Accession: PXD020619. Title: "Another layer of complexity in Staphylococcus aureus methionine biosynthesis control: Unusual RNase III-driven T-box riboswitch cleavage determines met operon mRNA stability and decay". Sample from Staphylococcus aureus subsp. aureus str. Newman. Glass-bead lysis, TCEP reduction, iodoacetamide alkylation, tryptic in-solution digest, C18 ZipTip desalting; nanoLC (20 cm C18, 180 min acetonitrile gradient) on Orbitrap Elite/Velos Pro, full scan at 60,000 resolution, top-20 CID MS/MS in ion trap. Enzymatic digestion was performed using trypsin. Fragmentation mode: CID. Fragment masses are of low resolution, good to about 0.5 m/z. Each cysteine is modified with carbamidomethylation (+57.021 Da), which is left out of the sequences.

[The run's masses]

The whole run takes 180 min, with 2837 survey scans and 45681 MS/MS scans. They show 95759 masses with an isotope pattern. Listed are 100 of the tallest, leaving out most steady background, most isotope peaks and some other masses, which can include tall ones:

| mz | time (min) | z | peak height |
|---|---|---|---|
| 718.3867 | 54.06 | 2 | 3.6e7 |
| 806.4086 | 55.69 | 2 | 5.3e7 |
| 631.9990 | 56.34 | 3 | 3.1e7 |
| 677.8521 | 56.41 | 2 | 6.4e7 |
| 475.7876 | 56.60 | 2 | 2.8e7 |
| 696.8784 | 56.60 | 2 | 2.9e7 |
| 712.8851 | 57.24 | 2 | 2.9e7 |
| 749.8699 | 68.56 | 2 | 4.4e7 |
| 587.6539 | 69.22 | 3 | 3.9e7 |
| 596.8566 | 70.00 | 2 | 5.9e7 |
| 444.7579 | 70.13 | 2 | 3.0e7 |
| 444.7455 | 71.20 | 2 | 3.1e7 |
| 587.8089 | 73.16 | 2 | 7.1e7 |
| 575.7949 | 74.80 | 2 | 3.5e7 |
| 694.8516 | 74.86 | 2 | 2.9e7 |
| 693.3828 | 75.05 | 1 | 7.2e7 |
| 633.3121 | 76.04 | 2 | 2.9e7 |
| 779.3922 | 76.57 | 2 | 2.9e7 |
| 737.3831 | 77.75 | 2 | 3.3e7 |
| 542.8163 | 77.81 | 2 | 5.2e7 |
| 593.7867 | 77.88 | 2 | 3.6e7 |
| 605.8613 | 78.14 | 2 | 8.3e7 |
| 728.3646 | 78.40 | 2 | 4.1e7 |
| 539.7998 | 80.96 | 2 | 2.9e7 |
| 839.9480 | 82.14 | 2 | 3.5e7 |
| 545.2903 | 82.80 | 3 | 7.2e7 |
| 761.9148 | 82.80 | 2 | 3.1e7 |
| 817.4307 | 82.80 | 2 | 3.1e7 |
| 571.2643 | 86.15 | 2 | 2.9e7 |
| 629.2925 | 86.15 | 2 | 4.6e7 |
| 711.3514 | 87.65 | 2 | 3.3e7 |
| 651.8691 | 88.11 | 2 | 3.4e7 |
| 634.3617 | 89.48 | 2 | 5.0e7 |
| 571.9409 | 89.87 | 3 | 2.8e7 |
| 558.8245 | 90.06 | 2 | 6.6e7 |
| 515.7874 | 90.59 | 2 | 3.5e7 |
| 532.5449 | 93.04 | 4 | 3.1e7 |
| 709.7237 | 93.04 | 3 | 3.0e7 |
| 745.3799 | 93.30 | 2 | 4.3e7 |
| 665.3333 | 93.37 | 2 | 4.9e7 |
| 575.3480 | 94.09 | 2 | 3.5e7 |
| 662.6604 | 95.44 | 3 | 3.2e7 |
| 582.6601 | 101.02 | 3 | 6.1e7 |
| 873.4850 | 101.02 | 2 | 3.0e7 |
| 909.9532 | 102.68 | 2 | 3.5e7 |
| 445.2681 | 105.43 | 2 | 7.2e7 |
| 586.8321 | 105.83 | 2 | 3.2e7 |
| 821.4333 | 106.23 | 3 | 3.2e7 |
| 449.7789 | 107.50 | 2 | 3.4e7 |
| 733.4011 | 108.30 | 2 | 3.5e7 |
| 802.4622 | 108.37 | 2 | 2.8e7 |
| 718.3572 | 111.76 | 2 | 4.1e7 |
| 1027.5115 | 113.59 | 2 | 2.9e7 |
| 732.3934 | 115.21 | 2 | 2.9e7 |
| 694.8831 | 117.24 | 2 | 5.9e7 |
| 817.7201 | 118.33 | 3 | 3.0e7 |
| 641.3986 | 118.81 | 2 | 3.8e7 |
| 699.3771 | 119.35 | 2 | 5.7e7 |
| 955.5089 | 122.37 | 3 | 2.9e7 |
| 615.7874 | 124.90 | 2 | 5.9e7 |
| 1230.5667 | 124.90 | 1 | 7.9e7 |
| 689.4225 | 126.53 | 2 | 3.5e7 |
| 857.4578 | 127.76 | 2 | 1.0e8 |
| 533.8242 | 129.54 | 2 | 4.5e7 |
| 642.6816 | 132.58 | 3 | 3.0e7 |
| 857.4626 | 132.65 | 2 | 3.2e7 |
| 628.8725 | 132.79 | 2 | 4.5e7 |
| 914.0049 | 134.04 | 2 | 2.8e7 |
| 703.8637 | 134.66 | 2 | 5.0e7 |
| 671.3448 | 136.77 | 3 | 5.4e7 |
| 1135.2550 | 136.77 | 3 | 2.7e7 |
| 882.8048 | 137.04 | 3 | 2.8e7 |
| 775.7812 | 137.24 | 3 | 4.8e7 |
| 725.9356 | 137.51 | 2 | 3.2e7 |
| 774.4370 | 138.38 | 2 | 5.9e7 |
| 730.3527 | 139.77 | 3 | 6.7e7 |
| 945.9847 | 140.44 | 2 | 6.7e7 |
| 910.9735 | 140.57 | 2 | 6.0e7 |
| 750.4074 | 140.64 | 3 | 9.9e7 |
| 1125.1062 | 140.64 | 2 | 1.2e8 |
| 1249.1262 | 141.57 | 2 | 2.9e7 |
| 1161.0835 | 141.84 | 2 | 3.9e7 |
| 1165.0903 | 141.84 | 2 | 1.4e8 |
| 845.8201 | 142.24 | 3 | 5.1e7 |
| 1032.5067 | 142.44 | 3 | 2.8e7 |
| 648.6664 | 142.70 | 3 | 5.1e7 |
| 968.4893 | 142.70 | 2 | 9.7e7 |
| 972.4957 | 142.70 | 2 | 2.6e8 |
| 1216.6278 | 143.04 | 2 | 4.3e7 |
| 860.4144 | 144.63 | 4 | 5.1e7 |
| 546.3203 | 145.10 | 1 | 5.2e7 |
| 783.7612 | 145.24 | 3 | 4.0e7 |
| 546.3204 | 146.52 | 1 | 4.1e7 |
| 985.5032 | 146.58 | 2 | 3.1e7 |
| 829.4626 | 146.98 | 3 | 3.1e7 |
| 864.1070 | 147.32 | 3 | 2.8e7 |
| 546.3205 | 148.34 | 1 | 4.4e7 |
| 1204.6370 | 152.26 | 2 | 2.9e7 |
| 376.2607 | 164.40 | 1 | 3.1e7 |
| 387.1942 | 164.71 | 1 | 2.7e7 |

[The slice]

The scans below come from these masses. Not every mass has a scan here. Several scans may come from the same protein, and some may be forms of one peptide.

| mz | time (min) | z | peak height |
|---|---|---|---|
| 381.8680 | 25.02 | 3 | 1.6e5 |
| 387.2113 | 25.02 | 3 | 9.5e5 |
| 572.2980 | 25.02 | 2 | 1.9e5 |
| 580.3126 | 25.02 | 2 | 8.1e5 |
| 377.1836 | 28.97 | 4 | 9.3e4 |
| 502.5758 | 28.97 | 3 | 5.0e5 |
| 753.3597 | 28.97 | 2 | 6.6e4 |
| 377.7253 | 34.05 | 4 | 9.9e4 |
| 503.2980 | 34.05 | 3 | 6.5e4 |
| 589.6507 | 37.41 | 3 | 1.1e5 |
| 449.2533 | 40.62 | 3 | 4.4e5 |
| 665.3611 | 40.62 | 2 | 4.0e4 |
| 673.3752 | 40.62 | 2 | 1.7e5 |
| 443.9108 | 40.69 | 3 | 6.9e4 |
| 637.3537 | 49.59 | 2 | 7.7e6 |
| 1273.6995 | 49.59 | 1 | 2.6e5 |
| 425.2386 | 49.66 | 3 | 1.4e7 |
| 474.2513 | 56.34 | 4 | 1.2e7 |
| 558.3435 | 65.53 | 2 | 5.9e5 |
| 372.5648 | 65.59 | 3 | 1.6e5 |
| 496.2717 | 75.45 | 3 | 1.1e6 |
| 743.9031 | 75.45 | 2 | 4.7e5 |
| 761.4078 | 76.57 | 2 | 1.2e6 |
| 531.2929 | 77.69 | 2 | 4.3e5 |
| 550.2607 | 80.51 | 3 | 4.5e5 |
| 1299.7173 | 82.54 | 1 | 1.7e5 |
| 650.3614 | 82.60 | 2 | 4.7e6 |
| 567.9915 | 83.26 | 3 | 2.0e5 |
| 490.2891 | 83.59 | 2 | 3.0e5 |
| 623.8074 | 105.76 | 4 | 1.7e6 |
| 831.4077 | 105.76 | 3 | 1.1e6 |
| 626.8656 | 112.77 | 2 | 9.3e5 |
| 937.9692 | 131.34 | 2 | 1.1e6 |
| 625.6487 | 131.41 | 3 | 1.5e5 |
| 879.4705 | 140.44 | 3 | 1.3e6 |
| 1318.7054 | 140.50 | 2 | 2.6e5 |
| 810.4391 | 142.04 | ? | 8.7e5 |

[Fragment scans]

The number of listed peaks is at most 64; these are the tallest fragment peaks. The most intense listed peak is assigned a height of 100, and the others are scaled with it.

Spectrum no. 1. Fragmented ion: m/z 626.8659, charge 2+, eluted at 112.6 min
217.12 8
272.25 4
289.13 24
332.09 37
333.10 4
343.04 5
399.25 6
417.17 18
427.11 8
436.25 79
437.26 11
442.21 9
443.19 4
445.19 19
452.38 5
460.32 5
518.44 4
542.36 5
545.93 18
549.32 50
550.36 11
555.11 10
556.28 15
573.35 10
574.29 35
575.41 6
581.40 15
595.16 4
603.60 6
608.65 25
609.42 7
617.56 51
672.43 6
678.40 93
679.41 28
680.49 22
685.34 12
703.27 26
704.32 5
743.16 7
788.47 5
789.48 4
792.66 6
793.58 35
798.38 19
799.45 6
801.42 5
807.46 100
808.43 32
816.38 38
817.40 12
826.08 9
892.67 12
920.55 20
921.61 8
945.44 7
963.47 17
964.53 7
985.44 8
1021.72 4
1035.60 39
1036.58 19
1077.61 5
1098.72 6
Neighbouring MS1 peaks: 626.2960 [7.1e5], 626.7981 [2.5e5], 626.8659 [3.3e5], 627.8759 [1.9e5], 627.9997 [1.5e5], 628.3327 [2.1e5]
Call: SGSEVLVEALLK[+8.0142]
Estimated confidence: confident, 99%
Other candidates: none
Fragment annotation:
b4-H2O 343.04
b5-H2O 442.21
y4 452.38
b5 460.32
y10-H2O++ 545.93
y10++ or b6-H2O 555.11
b6 573.35
y5 581.40
p-H2O++ 617.56
b7 672.43
y7 793.58
b8 801.42
y8 892.67
b10 985.44
y9 1021.72
b11 1098.72

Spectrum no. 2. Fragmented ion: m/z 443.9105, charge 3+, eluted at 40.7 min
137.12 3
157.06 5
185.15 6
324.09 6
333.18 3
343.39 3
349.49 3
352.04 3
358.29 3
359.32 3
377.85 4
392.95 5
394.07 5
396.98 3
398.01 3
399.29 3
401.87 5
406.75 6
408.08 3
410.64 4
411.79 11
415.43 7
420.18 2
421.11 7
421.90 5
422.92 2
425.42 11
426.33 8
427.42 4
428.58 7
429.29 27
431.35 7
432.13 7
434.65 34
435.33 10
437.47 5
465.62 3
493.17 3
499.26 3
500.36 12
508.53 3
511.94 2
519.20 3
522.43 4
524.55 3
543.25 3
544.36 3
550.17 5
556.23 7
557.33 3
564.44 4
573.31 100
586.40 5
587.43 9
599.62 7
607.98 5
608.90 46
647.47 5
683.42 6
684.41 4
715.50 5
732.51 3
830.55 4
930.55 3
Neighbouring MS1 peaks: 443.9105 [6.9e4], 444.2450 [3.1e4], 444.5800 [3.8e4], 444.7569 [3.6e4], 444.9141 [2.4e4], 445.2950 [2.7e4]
Call: LASKPDAFAPNAK
Estimated confidence: confident, 99%
Other candidates: none
Fragment annotation:
b2 185.15
y4 429.29
y5 500.36
y11++ 573.31
y12++ 608.90
y6 647.47
b7 683.42
b8 830.55
y9 930.55

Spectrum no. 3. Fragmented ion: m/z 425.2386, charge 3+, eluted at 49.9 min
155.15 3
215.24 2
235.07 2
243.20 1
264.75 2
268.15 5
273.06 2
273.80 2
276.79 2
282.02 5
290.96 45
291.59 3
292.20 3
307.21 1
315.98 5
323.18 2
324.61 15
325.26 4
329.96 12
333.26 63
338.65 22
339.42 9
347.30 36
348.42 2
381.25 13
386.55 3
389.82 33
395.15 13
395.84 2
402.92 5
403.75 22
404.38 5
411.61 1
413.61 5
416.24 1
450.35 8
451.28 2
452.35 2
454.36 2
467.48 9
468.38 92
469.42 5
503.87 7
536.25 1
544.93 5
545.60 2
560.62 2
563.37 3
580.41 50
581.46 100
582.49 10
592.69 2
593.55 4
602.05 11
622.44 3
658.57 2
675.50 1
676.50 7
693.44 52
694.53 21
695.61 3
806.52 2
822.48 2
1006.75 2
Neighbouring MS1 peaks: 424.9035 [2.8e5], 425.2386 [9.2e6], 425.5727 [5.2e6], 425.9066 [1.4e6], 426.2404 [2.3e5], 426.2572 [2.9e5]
Call: ANHEQIIEAIK[+8.0142]
Estimated confidence: confident, 99%
Other candidates: none
Fragment annotation:
y1 155.15
y2 268.15
b5++ 290.96
b3 323.18
b6++ 347.30
b7-H2O++ or b7-NH3++ 395.15
y7-H2O++ 402.92
b7++ 403.75
y4-H2O 450.35
y4-H2O iso1 451.28
b4 452.35
y8-H2O++ 467.48
y4 468.38
y4 iso1 469.42
b9++ 503.87
y9++ 544.93
b10++ 560.62
b5 580.41
y5 581.46
y5 iso1 582.49
y10++ 602.05
b6 693.44
b7 806.52

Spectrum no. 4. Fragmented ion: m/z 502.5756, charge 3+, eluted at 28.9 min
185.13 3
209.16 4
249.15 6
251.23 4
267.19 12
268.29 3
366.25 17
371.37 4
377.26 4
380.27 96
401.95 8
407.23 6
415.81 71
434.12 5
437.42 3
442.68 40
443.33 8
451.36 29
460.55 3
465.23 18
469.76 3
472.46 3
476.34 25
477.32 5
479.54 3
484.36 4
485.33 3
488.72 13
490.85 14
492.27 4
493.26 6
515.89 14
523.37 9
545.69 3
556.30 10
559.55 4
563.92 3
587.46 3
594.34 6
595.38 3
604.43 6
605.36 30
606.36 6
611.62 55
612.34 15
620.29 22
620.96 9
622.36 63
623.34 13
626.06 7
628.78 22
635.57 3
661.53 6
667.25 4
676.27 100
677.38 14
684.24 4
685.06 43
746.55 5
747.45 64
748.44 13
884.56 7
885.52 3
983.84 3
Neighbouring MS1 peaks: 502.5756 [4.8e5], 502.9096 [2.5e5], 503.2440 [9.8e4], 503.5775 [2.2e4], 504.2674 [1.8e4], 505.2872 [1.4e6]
Call: HEQGAVHAAEGYAR[+10.0083]
Estimated confidence: confident, 99%
Other candidates: none
Fragment annotation:
y1 185.13
b2-H2O 249.15
b2 267.19
b3-H2O 377.26
b7++ 380.27
b8++ 415.81
y8++ 442.68
b9++ 451.36
y4 476.34
y4 iso1 477.32
y9++ 492.27
b10++ 515.89
b5 523.37
y11++ 556.30
a6 594.34
b6-H2O 604.43
y5 605.36
y5 iso1 606.36
y12++ 620.29
b6 622.36
b6 iso1 623.34
b12++ 626.06
b13++ 661.53
y6 676.27
y6 iso1 677.38
y13++ 685.06
y7 747.45
y7 iso1 748.44

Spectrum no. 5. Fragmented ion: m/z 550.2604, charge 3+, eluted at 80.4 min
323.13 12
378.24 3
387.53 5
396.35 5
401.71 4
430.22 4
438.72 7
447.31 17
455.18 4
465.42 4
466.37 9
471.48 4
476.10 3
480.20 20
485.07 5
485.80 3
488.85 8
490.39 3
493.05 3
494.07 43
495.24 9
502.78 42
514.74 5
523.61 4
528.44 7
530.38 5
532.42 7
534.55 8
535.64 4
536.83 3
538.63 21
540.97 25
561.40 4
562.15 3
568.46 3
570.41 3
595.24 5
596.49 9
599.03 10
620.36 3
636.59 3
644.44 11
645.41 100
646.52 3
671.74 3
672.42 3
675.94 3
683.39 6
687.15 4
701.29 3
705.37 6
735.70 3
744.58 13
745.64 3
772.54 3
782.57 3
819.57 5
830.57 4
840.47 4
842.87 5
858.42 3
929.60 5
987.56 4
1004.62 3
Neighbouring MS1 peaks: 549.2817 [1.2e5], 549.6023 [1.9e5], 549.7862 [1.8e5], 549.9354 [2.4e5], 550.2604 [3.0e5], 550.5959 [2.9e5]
Call: FSHSVFNGQPDFMK[+8.0142]
Estimated confidence: unlikely, 35%
Other candidates: none
Fragment annotation:
y5++ 323.13
y12-H2O+++ 466.37
b9++ 502.78
y5 645.41
y5 iso1 646.52
b6 705.37

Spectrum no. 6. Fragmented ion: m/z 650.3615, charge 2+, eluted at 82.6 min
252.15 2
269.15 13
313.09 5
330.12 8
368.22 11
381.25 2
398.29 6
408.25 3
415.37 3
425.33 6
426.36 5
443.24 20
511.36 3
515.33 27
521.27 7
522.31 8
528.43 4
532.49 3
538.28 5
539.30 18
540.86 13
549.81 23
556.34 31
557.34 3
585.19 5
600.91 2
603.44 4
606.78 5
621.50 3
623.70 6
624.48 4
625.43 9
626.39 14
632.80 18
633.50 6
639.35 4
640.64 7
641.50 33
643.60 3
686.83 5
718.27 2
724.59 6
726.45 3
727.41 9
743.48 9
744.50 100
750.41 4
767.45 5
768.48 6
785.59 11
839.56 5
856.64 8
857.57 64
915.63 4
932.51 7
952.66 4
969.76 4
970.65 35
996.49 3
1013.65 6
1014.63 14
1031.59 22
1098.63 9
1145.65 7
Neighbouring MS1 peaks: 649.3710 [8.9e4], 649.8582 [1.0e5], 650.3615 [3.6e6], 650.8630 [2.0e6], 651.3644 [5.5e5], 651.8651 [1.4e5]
Call: SNQLLTQFVNK[+8.0142]
Estimated confidence: confident, 99%
Other candidates: none
Fragment annotation:
y2-NH3 252.15
y2 269.15
b3-NH3 313.09
b3 330.12
y3 368.22
b4-H2O 425.33
b4 443.24
y4 515.33
b5-H2O 538.28
b5-NH3 539.30
y9-H2O++ 540.86
y9++ 549.81
b5 556.34
b5 iso1 557.34
y5-H2O 625.43
y5-NH3 626.39
b6-H2O 639.35
p-H2O++ 641.50
y6-H2O 726.45
y6-NH3 727.41
y6 744.50
b7-H2O 767.45
b7-NH3 768.48
b7 785.59
y7-H2O 839.56
y7 857.57
b8 932.51
y8-H2O 952.66
y8 970.65
b9-H2O 1013.65
b9-NH3 1014.63
b9 1031.59
y9 1098.63
b10 1145.65

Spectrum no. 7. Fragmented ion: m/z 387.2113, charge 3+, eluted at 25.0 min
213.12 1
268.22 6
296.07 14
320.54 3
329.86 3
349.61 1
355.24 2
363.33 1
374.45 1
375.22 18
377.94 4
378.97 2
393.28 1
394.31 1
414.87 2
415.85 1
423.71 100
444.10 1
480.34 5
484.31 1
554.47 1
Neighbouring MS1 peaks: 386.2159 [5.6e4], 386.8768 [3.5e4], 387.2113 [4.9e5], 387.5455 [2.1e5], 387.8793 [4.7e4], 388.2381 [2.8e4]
Call: EALPK[+8.0142]EEAEK[+8.0142]
Estimated confidence: confident, 99%
Other candidates: none
Fragment annotation:
b3-H2O 296.07
y8+++ 320.54
b6-H2O++ 329.86
y6++ 375.22
y7++ 423.71
y8++ 480.34

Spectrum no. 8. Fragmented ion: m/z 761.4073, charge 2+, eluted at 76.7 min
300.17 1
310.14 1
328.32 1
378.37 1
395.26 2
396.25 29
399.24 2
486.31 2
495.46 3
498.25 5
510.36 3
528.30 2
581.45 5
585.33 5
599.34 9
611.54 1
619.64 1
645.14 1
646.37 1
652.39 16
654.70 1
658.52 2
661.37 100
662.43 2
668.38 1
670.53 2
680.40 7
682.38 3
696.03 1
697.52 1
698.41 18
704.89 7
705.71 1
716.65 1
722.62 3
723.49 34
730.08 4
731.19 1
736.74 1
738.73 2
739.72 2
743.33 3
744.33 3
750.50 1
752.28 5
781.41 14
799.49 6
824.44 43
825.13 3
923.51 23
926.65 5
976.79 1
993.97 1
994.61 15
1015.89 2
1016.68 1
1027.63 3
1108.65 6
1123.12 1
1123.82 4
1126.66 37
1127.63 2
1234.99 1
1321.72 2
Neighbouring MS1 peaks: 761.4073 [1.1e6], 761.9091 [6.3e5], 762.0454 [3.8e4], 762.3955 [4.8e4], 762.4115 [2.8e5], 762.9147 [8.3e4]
Call: ISPTEAVTPMVPSGK[+8.0142]
Estimated confidence: confident, 99%
Other candidates: none
Fragment annotation:
y4 396.25
y5 495.46
b5-H2O 510.36
b5 528.30
b6-H2O 581.45
b6 599.34
y13-H2O++ 652.39
y13++ 661.37
b7-H2O 680.40
b7 698.41
y14++ 704.89
y7 723.49
b8-H2O 781.41
b8 799.49
y8 824.44
y9 923.51
y10 994.61
b10 1027.63
b11-H2O 1108.65
b11 1126.66
b11 iso1 1127.63
y13 1321.72

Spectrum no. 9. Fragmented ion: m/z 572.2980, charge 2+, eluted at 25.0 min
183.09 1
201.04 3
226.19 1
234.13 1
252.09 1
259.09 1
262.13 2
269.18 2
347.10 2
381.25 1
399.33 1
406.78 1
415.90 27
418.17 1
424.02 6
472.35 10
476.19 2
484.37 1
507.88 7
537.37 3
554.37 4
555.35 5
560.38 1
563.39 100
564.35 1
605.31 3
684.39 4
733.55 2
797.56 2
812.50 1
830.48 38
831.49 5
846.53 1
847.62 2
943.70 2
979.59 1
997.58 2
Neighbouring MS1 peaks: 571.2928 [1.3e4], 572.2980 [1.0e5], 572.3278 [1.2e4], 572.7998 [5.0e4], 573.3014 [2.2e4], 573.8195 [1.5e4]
Call: EALPKEEAEK
Estimated confidence: confident, 99%
Other candidates: none
Fragment annotation:
b2 201.04
y3 347.10
y7++ 415.90
y8++ 472.35
y4 476.19
y9++ 507.88
p-H2O++ 563.39
y5 605.31
y6 733.55
b7 797.56
y7 830.48
y7 iso1 831.49

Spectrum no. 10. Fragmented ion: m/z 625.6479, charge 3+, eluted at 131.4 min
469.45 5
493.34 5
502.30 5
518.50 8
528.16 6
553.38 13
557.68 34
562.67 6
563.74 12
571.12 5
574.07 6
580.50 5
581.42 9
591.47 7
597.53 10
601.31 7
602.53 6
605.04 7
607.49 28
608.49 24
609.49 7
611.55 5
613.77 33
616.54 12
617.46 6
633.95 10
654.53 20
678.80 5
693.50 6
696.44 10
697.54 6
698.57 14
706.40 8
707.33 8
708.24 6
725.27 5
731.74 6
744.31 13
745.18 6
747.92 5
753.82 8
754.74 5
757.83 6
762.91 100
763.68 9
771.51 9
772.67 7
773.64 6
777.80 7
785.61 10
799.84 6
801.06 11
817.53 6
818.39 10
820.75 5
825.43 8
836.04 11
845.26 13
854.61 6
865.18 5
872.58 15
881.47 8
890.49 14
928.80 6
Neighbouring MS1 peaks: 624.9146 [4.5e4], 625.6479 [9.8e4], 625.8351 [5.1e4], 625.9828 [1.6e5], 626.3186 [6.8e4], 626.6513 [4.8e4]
Call: DAFQEADILSMTSPITK[+8.0142]
Estimated confidence: confident, 99%
Other candidates: none
Fragment annotation:
y5 553.38
y11++ 607.49
y12-H2O++ 633.95
y6 654.53
b13-H2O++ 696.44
y13-H2O++ 698.57
y13++ 707.33
y14++ 771.51
y7 785.61
y15-H2O++ 836.04
y15++ 845.26
y8 872.58
b8 890.49

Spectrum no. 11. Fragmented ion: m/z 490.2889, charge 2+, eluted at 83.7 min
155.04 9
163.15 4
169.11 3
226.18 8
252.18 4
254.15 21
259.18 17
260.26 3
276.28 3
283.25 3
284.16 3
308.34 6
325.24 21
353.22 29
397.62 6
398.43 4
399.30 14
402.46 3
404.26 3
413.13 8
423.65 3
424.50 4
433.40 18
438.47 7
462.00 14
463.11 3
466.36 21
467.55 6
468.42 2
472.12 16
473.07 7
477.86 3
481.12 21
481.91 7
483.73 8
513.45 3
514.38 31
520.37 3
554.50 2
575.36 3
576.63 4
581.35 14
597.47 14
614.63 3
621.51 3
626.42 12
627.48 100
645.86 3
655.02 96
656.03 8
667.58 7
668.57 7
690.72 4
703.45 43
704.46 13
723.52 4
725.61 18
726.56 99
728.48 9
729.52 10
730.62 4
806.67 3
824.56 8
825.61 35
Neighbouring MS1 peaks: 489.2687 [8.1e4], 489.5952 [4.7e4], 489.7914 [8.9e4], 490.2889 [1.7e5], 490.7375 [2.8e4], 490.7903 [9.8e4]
Call: GPVVIDFPK[+8.0142]
Estimated confidence: confident, 99%
Other candidates: none
Fragment annotation:
b2 or y1 155.04
a3 226.18
y2 252.18
b3 254.15
a4 325.24
b4 353.22
y3 399.30
y8++ 462.00
b5 466.36
b5 iso1 467.55
y4 514.38
b6 581.35
y5 627.48
y6 726.56
b7 728.48
y7 825.61

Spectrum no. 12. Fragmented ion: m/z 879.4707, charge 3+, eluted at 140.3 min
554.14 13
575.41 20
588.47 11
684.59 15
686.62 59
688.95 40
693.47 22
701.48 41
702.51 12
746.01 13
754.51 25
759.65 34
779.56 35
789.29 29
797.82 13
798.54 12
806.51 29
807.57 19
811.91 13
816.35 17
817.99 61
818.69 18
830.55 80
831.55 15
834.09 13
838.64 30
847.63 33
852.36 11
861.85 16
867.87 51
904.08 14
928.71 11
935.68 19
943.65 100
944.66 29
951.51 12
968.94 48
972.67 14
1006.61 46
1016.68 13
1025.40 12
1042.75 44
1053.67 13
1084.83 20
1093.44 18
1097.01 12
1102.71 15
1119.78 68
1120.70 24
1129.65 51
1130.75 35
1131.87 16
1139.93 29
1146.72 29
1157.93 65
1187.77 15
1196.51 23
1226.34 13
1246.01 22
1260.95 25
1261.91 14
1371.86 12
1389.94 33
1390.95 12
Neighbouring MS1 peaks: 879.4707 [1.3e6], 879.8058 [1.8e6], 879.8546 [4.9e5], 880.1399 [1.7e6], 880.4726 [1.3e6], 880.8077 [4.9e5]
Relative to scan 3, this peptide measures about 1362.70 Da heavier. Recurring here: that scan's b6 and b7. Moved by the same mass, divided by the ion's charge: that scan's y9++ to 1226.34 (y21++ here).
Call: ANHEQIIEAIKEMSVLELNDLVK
Estimated confidence: confident, 99%
Other candidates: none
Fragment annotation:
y5 588.47
y18+++ or y12-H2O++ 686.62
b12++ 688.95
b6 693.47
y6 701.48
y6 iso1 702.51
b13++ 754.51
y13++ 759.65
b7 806.51
b7 iso1 807.57
y14++ 816.35
y21+++ 817.99
y7 830.55
y7 iso1 831.55
b15-H2O++ 838.64
b15++ 847.63
b16++ 904.08
b8 935.68
y8 943.65
y8 iso1 944.66
b17++ 968.94
y17++ 972.67
b9 1006.61
b18++ 1025.40
y9 1042.75
y19++ 1093.44
b10 1119.78
b10 iso1 1120.70
y10 1129.65
y10 iso1 1130.75
b20++ 1139.93
y20++ 1157.93
b21++ 1196.51
y21++ 1226.34
b22++ 1246.01
y12-H2O 1371.86
y12 1389.94
y12 iso1 1390.95

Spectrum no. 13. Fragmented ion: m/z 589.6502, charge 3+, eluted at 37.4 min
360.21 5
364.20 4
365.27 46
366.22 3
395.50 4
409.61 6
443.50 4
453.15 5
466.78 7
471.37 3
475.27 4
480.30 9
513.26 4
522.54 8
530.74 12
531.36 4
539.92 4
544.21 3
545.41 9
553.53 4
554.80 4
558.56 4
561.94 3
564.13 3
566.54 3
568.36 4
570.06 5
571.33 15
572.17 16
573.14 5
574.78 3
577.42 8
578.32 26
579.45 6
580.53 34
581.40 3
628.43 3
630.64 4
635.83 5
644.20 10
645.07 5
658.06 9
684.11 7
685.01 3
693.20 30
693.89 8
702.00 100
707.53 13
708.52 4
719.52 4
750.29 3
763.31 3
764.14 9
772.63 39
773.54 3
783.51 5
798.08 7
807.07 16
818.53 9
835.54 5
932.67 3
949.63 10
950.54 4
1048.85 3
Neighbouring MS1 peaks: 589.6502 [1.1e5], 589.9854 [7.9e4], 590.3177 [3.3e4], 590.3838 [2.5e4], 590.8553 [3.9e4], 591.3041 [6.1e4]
Call: SK[+8.0142]TQHEVNQNIDPLK[+8.0142]
Estimated confidence: confident, 99%
Other candidates: none
Fragment annotation:
y3 365.27
y3 iso1 366.22
y4 480.30
b9++ 530.74
y10-H2O++ 580.53
b11++ 644.20
y11++ 658.06
b12-H2O++ 693.20
b12++ 702.00
y6 707.53
y6 iso1 708.52
b6 719.52
y13++ 772.63
b14++ 807.07
b7 818.53
y7 835.54
y8 949.63
y8 iso1 950.54

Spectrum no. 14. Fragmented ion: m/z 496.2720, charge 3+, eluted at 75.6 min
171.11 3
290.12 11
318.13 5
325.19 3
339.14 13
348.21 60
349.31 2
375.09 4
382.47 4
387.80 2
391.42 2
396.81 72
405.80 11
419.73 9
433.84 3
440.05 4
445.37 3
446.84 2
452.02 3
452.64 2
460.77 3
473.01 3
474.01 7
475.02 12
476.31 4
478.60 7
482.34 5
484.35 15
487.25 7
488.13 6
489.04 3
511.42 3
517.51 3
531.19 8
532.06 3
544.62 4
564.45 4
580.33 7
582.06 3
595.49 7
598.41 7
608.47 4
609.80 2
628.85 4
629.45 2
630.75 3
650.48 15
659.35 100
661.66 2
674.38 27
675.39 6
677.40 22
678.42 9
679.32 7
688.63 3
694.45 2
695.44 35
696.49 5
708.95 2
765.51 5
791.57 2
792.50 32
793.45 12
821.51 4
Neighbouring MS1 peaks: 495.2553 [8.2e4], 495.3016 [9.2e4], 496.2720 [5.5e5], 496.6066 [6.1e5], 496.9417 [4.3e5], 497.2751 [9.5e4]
Call: IVHVDIDPSEINK[+8.0142]
Estimated confidence: confident, 99%
Other candidates: none
Fragment annotation:
b6++ or y6-H2O++ 339.14
y6++ 348.21
b7++ 396.81
y7++ 405.80
y11-H2O+++ 419.73
b5 564.45
y5-H2O 580.33
y5 598.41
b6-H2O 659.35
b6 677.40
b6 iso1 678.42
y6 695.44
y6 iso1 696.49
b7 792.50
b7 iso1 793.45

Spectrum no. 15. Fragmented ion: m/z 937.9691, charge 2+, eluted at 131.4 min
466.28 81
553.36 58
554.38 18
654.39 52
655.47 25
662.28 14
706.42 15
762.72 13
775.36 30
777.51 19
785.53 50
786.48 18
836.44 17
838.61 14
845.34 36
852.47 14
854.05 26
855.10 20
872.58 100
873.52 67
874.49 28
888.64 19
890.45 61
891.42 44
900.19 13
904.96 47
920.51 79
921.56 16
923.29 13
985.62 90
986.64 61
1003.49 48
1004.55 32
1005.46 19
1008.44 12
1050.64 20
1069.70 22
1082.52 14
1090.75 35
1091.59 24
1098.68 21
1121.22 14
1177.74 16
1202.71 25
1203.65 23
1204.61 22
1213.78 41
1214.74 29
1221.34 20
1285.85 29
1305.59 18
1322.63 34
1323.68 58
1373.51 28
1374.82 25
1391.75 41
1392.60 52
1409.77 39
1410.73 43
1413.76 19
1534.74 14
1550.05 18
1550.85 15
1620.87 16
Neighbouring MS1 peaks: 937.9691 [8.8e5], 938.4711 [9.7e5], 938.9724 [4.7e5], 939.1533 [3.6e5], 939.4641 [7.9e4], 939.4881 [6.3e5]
The same neutral mass as scan 10, at another charge and at about the same time. The peaks in common include scan 10's b8, y5, y6, y7, y8 and y15++.
Call: DAFQEADILSMTSPITK[+8.0142]
Estimated confidence: confident, 99%
Other candidates: none
Fragment annotation:
y4 466.28
y5 553.36
y5 iso1 554.38
y6 654.39
y6 iso1 655.47
b6 662.28
b7 777.51
y7 785.53
y7 iso1 786.48
y15++ 845.34
y8 872.58
y8 iso1 873.52
b8 890.45
b8 iso1 891.42
y9 985.62
y9 iso1 986.64
b9 1003.49
b9 iso1 1004.55
y10 1098.68
y11 1213.78
y11 iso1 1214.74
b12-NH3 1305.59
b12 1322.63
b13 1409.77
y13 1413.76

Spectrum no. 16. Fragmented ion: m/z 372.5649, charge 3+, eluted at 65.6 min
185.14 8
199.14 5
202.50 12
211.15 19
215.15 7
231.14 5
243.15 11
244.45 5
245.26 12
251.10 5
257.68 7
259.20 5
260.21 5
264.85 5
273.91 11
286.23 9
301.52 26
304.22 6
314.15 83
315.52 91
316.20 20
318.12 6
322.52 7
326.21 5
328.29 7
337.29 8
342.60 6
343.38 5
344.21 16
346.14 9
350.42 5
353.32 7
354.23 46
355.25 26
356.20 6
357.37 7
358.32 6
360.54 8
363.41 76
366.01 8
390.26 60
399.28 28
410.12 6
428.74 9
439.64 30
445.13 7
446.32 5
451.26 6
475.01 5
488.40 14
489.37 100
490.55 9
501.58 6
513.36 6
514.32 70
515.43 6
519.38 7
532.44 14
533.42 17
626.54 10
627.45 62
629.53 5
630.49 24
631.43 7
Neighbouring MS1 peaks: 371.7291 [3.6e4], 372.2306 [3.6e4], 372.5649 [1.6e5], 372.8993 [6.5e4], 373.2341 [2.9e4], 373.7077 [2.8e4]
Against scan 11, this peptide measures about 136.11 Da heavier. The peaks in common include that scan's y3, y4 and y5. Moved by the same mass: that scan's b3 to 390.26 (b4 here), b4 to 489.37 (b5 here).
Call: K[+8.0142]GPVVIDFPK[+8.0142]
Estimated confidence: probable, 90%
Other candidates: none
Fragment annotation:
b5++ 245.26
y5++ 314.15
b4 390.26
y3 399.28
b5 489.37
y4 514.32
y4 iso1 515.43
y5 627.45

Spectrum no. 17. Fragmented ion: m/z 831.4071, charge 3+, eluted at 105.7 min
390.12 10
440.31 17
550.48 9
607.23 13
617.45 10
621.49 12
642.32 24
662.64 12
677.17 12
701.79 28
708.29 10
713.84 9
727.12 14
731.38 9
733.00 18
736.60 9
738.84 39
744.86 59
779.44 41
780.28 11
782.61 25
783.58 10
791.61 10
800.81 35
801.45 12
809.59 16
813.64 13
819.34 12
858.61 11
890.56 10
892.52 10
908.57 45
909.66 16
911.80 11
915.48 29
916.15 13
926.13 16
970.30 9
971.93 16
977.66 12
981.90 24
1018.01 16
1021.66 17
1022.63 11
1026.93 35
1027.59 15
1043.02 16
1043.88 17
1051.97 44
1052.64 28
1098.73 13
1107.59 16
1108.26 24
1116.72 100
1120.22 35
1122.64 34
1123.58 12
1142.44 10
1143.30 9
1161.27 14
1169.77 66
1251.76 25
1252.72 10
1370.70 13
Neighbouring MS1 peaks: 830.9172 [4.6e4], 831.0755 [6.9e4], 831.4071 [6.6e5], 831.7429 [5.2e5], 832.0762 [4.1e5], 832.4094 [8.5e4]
Call: FLECLNDK[+8.0142]NVETIEHSDWVK[+8.0142]
Estimated confidence: confident, 99%
Other candidates: none
Fragment annotation:
y3 440.31
b4 550.48
b10++ 621.49
y5 642.32
y12++ 733.00
b12++ 736.60
y18+++ 744.86
y6 779.44
y6 iso1 780.28
y19+++ 782.61
y13++ 800.81
y14++ 858.61
y7-H2O 890.56
b7 892.52
y7 908.57
y7 iso1 909.66
y15++ 915.48
b15++ 926.13
y16++ 971.93
y8 1021.66
y8 iso1 1022.63
b17++ 1026.93
y17++ 1051.97
y18++ 1116.72
b18++ 1120.22
y9 1122.64
y9 iso1 1123.58
b9 1142.44
b19++ 1169.77
y10 1251.76
y10 iso1 1252.72
b11 1370.70

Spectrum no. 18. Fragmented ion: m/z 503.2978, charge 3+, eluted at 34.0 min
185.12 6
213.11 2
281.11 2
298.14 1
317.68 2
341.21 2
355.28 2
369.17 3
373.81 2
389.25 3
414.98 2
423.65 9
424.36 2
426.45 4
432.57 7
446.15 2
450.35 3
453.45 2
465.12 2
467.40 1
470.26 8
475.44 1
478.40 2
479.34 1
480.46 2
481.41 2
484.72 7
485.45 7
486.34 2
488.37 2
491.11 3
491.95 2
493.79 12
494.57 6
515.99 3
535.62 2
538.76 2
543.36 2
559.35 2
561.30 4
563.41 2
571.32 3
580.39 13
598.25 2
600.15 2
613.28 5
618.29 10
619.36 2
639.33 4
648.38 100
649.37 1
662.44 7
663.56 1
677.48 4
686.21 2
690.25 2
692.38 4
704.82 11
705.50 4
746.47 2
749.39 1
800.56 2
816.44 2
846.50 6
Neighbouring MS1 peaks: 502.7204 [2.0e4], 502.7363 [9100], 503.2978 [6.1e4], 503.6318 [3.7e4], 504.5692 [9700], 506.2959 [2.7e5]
Call: VIK[+8.0142]EALPK[+8.0142]EEAEK[+8.0142]
Estimated confidence: confident, 99%
Other candidates: none
Fragment annotation:
a2 185.12
b2 213.11
y7++ 423.65
y12+++ 470.26
b4 478.40
y8++ 480.46
y9++ 515.99
y10++ 580.39
y5 613.28
y11++ 648.38
b6 662.44
b6 iso1 663.56
b12++ 677.48
y12++ 704.82
y7 846.50

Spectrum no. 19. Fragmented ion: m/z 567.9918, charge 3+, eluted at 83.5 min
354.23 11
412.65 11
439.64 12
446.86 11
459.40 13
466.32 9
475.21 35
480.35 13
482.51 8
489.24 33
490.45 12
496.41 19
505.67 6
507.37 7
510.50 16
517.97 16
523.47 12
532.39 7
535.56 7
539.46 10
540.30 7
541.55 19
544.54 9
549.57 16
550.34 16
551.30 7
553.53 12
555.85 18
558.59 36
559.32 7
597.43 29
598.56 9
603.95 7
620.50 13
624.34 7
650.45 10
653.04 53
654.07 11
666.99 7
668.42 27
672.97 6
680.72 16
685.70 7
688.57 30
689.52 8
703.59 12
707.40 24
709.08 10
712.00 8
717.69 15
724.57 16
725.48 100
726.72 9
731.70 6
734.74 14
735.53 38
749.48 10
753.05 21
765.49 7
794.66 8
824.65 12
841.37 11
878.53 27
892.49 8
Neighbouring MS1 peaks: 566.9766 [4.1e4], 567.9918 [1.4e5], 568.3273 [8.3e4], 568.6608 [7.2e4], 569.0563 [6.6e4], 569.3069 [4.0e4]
Call: LK[+8.0142]EQLEEVGATVEIK[+8.0142]
Estimated confidence: possible, 50%
Other candidates: LK[+8.0142]EQLEEVGATVELK[+8.0142] (possible, 50%)
Mass alone cannot separate the I and L versions.
Fragment annotation under the best match:
b8++ 489.24
y4 496.41
b4 507.37
b9++ 517.97
b10++ 553.53
y5 597.43
b11++ 603.95
b5 620.50
y6-H2O 650.45
y6 668.42
y7 725.48
b6 749.48
b14-H2O++ 765.49
b7 878.53

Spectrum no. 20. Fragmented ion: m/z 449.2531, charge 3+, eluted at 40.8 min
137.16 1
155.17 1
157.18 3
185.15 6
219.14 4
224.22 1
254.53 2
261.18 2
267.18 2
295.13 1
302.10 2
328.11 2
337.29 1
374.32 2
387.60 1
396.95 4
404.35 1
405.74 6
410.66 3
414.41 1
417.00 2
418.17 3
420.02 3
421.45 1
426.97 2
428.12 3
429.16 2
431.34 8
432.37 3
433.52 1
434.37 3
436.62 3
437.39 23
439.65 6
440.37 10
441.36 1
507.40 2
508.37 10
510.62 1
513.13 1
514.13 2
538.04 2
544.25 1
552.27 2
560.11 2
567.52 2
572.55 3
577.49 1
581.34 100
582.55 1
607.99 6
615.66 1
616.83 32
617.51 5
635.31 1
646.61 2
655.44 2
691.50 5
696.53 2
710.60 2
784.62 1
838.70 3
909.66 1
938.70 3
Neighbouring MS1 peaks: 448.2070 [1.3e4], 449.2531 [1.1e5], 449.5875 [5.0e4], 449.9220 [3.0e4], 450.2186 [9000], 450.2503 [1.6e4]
Against scan 2, this peptide measures about 16.03 Da heavier. Recurring here: scan 2's b2. Shifted by that mass, divided by the ion's charge: that scan's y11++ to 581.34, y12++ to 616.83.
Call: LASK[+8.0142]PDAFAPNAK[+8.0142]
Estimated confidence: confident, 99%
Other candidates: none
Fragment annotation:
a2 157.18
b2 185.15
b8++ 420.02
y4 437.39
y5 508.37
y11-H2O++ 572.55
y11++ 581.34
y12-H2O++ 607.99
y12++ 616.83
y6 655.44
b7 691.50
b8 838.70
y9 938.70

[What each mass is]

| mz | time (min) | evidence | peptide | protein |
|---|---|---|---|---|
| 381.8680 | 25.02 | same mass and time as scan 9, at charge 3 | EALPKEEAEK | rplL |
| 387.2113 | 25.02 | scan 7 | EALPK[+8.0142]EEAEK[+8.0142] | rplL |
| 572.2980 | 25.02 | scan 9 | EALPKEEAEK | rplL |
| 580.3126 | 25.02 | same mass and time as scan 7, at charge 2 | EALPK[+8.0142]EEAEK[+8.0142] | rplL |
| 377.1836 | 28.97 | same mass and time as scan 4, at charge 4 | HEQGAVHAAEGYAR[+10.0083] | ilvB |
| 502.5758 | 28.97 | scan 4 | HEQGAVHAAEGYAR[+10.0083] | ilvB |
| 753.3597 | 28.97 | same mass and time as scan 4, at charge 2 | HEQGAVHAAEGYAR[+10.0083] | ilvB |
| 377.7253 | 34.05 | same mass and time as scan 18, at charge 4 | VIK[+8.0142]EALPK[+8.0142]EEAEK[+8.0142] | rplL |
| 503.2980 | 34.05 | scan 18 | VIK[+8.0142]EALPK[+8.0142]EEAEK[+8.0142] | rplL |
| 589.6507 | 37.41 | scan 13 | SK[+8.0142]TQHEVNQNIDPLK[+8.0142] | ilvB |
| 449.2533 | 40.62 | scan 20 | LASK[+8.0142]PDAFAPNAK[+8.0142] | ilvB |
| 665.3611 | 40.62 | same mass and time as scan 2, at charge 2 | LASKPDAFAPNAK | ilvB |
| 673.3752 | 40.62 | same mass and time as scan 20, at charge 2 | LASK[+8.0142]PDAFAPNAK[+8.0142] | ilvB |
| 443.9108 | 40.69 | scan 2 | LASKPDAFAPNAK | ilvB |
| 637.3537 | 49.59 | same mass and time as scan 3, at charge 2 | ANHEQIIEAIK[+8.0142] | rplL |
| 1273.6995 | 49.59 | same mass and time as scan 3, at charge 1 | ANHEQIIEAIK[+8.0142] | rplL |
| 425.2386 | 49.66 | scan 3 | ANHEQIIEAIK[+8.0142] | rplL |
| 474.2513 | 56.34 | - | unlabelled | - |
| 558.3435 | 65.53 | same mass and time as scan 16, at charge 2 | K[+8.0142]GPVVIDFPK[+8.0142] | ilvB |
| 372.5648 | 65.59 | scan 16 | K[+8.0142]GPVVIDFPK[+8.0142] | ilvB |
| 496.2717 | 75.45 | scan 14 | IVHVDIDPSEINK[+8.0142] | ilvB |
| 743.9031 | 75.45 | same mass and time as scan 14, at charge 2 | IVHVDIDPSEINK[+8.0142] | ilvB |
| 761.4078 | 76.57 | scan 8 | ISPTEAVTPMVPSGK[+8.0142] | ilvB |
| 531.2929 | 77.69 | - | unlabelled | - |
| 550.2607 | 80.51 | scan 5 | FSHSVFNGQPDFMK[+8.0142] (only a guess) | ilvB, if the peptide is right |
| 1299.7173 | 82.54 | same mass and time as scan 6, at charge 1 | SNQLLTQFVNK[+8.0142] | ilvB |
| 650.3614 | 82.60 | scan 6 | SNQLLTQFVNK[+8.0142] | ilvB |
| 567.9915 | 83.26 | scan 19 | LK[+8.0142]EQLEEVGATVEIK[+8.0142] (I or L uncertain) | rplL |
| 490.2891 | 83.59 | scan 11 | GPVVIDFPK[+8.0142] | ilvB |
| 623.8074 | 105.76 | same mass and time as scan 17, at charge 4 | FLECLNDK[+8.0142]NVETIEHSDWVK[+8.0142] | ilvB |
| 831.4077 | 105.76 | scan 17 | FLECLNDK[+8.0142]NVETIEHSDWVK[+8.0142] | ilvB |
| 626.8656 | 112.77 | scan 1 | SGSEVLVEALLK[+8.0142] | ilvB |
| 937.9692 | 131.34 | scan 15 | DAFQEADILSMTSPITK[+8.0142] | ilvB |
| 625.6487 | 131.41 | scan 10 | DAFQEADILSMTSPITK[+8.0142] | ilvB |
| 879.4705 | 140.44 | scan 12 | ANHEQIIEAIKEMSVLELNDLVK | rplL |
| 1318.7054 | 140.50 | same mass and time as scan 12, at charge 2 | ANHEQIIEAIKEMSVLELNDLVK | rplL |
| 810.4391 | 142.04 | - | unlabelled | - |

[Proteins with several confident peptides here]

- Scans 1, 2, 4, 6, 8, 10, 11, 13, 14, 15, 16, 17 and 20: 11 peptides of Acetolactate synthase (ilvB, A0A0H3K9N7). These scans cover residues 2-16, 36-47, 80-93, 141-157, 184-193, 250-260, 315-340, 355-374 and 567-581 of its 589 residues. Scan 5 may belong here too.
- Scans 3, 7, 9, 12, 18 and 19: 5 peptides of Large ribosomal subunit protein bL12 (rplL, A6QEJ2). These scans cover residues 2-24 and 95-122 of its 122 residues.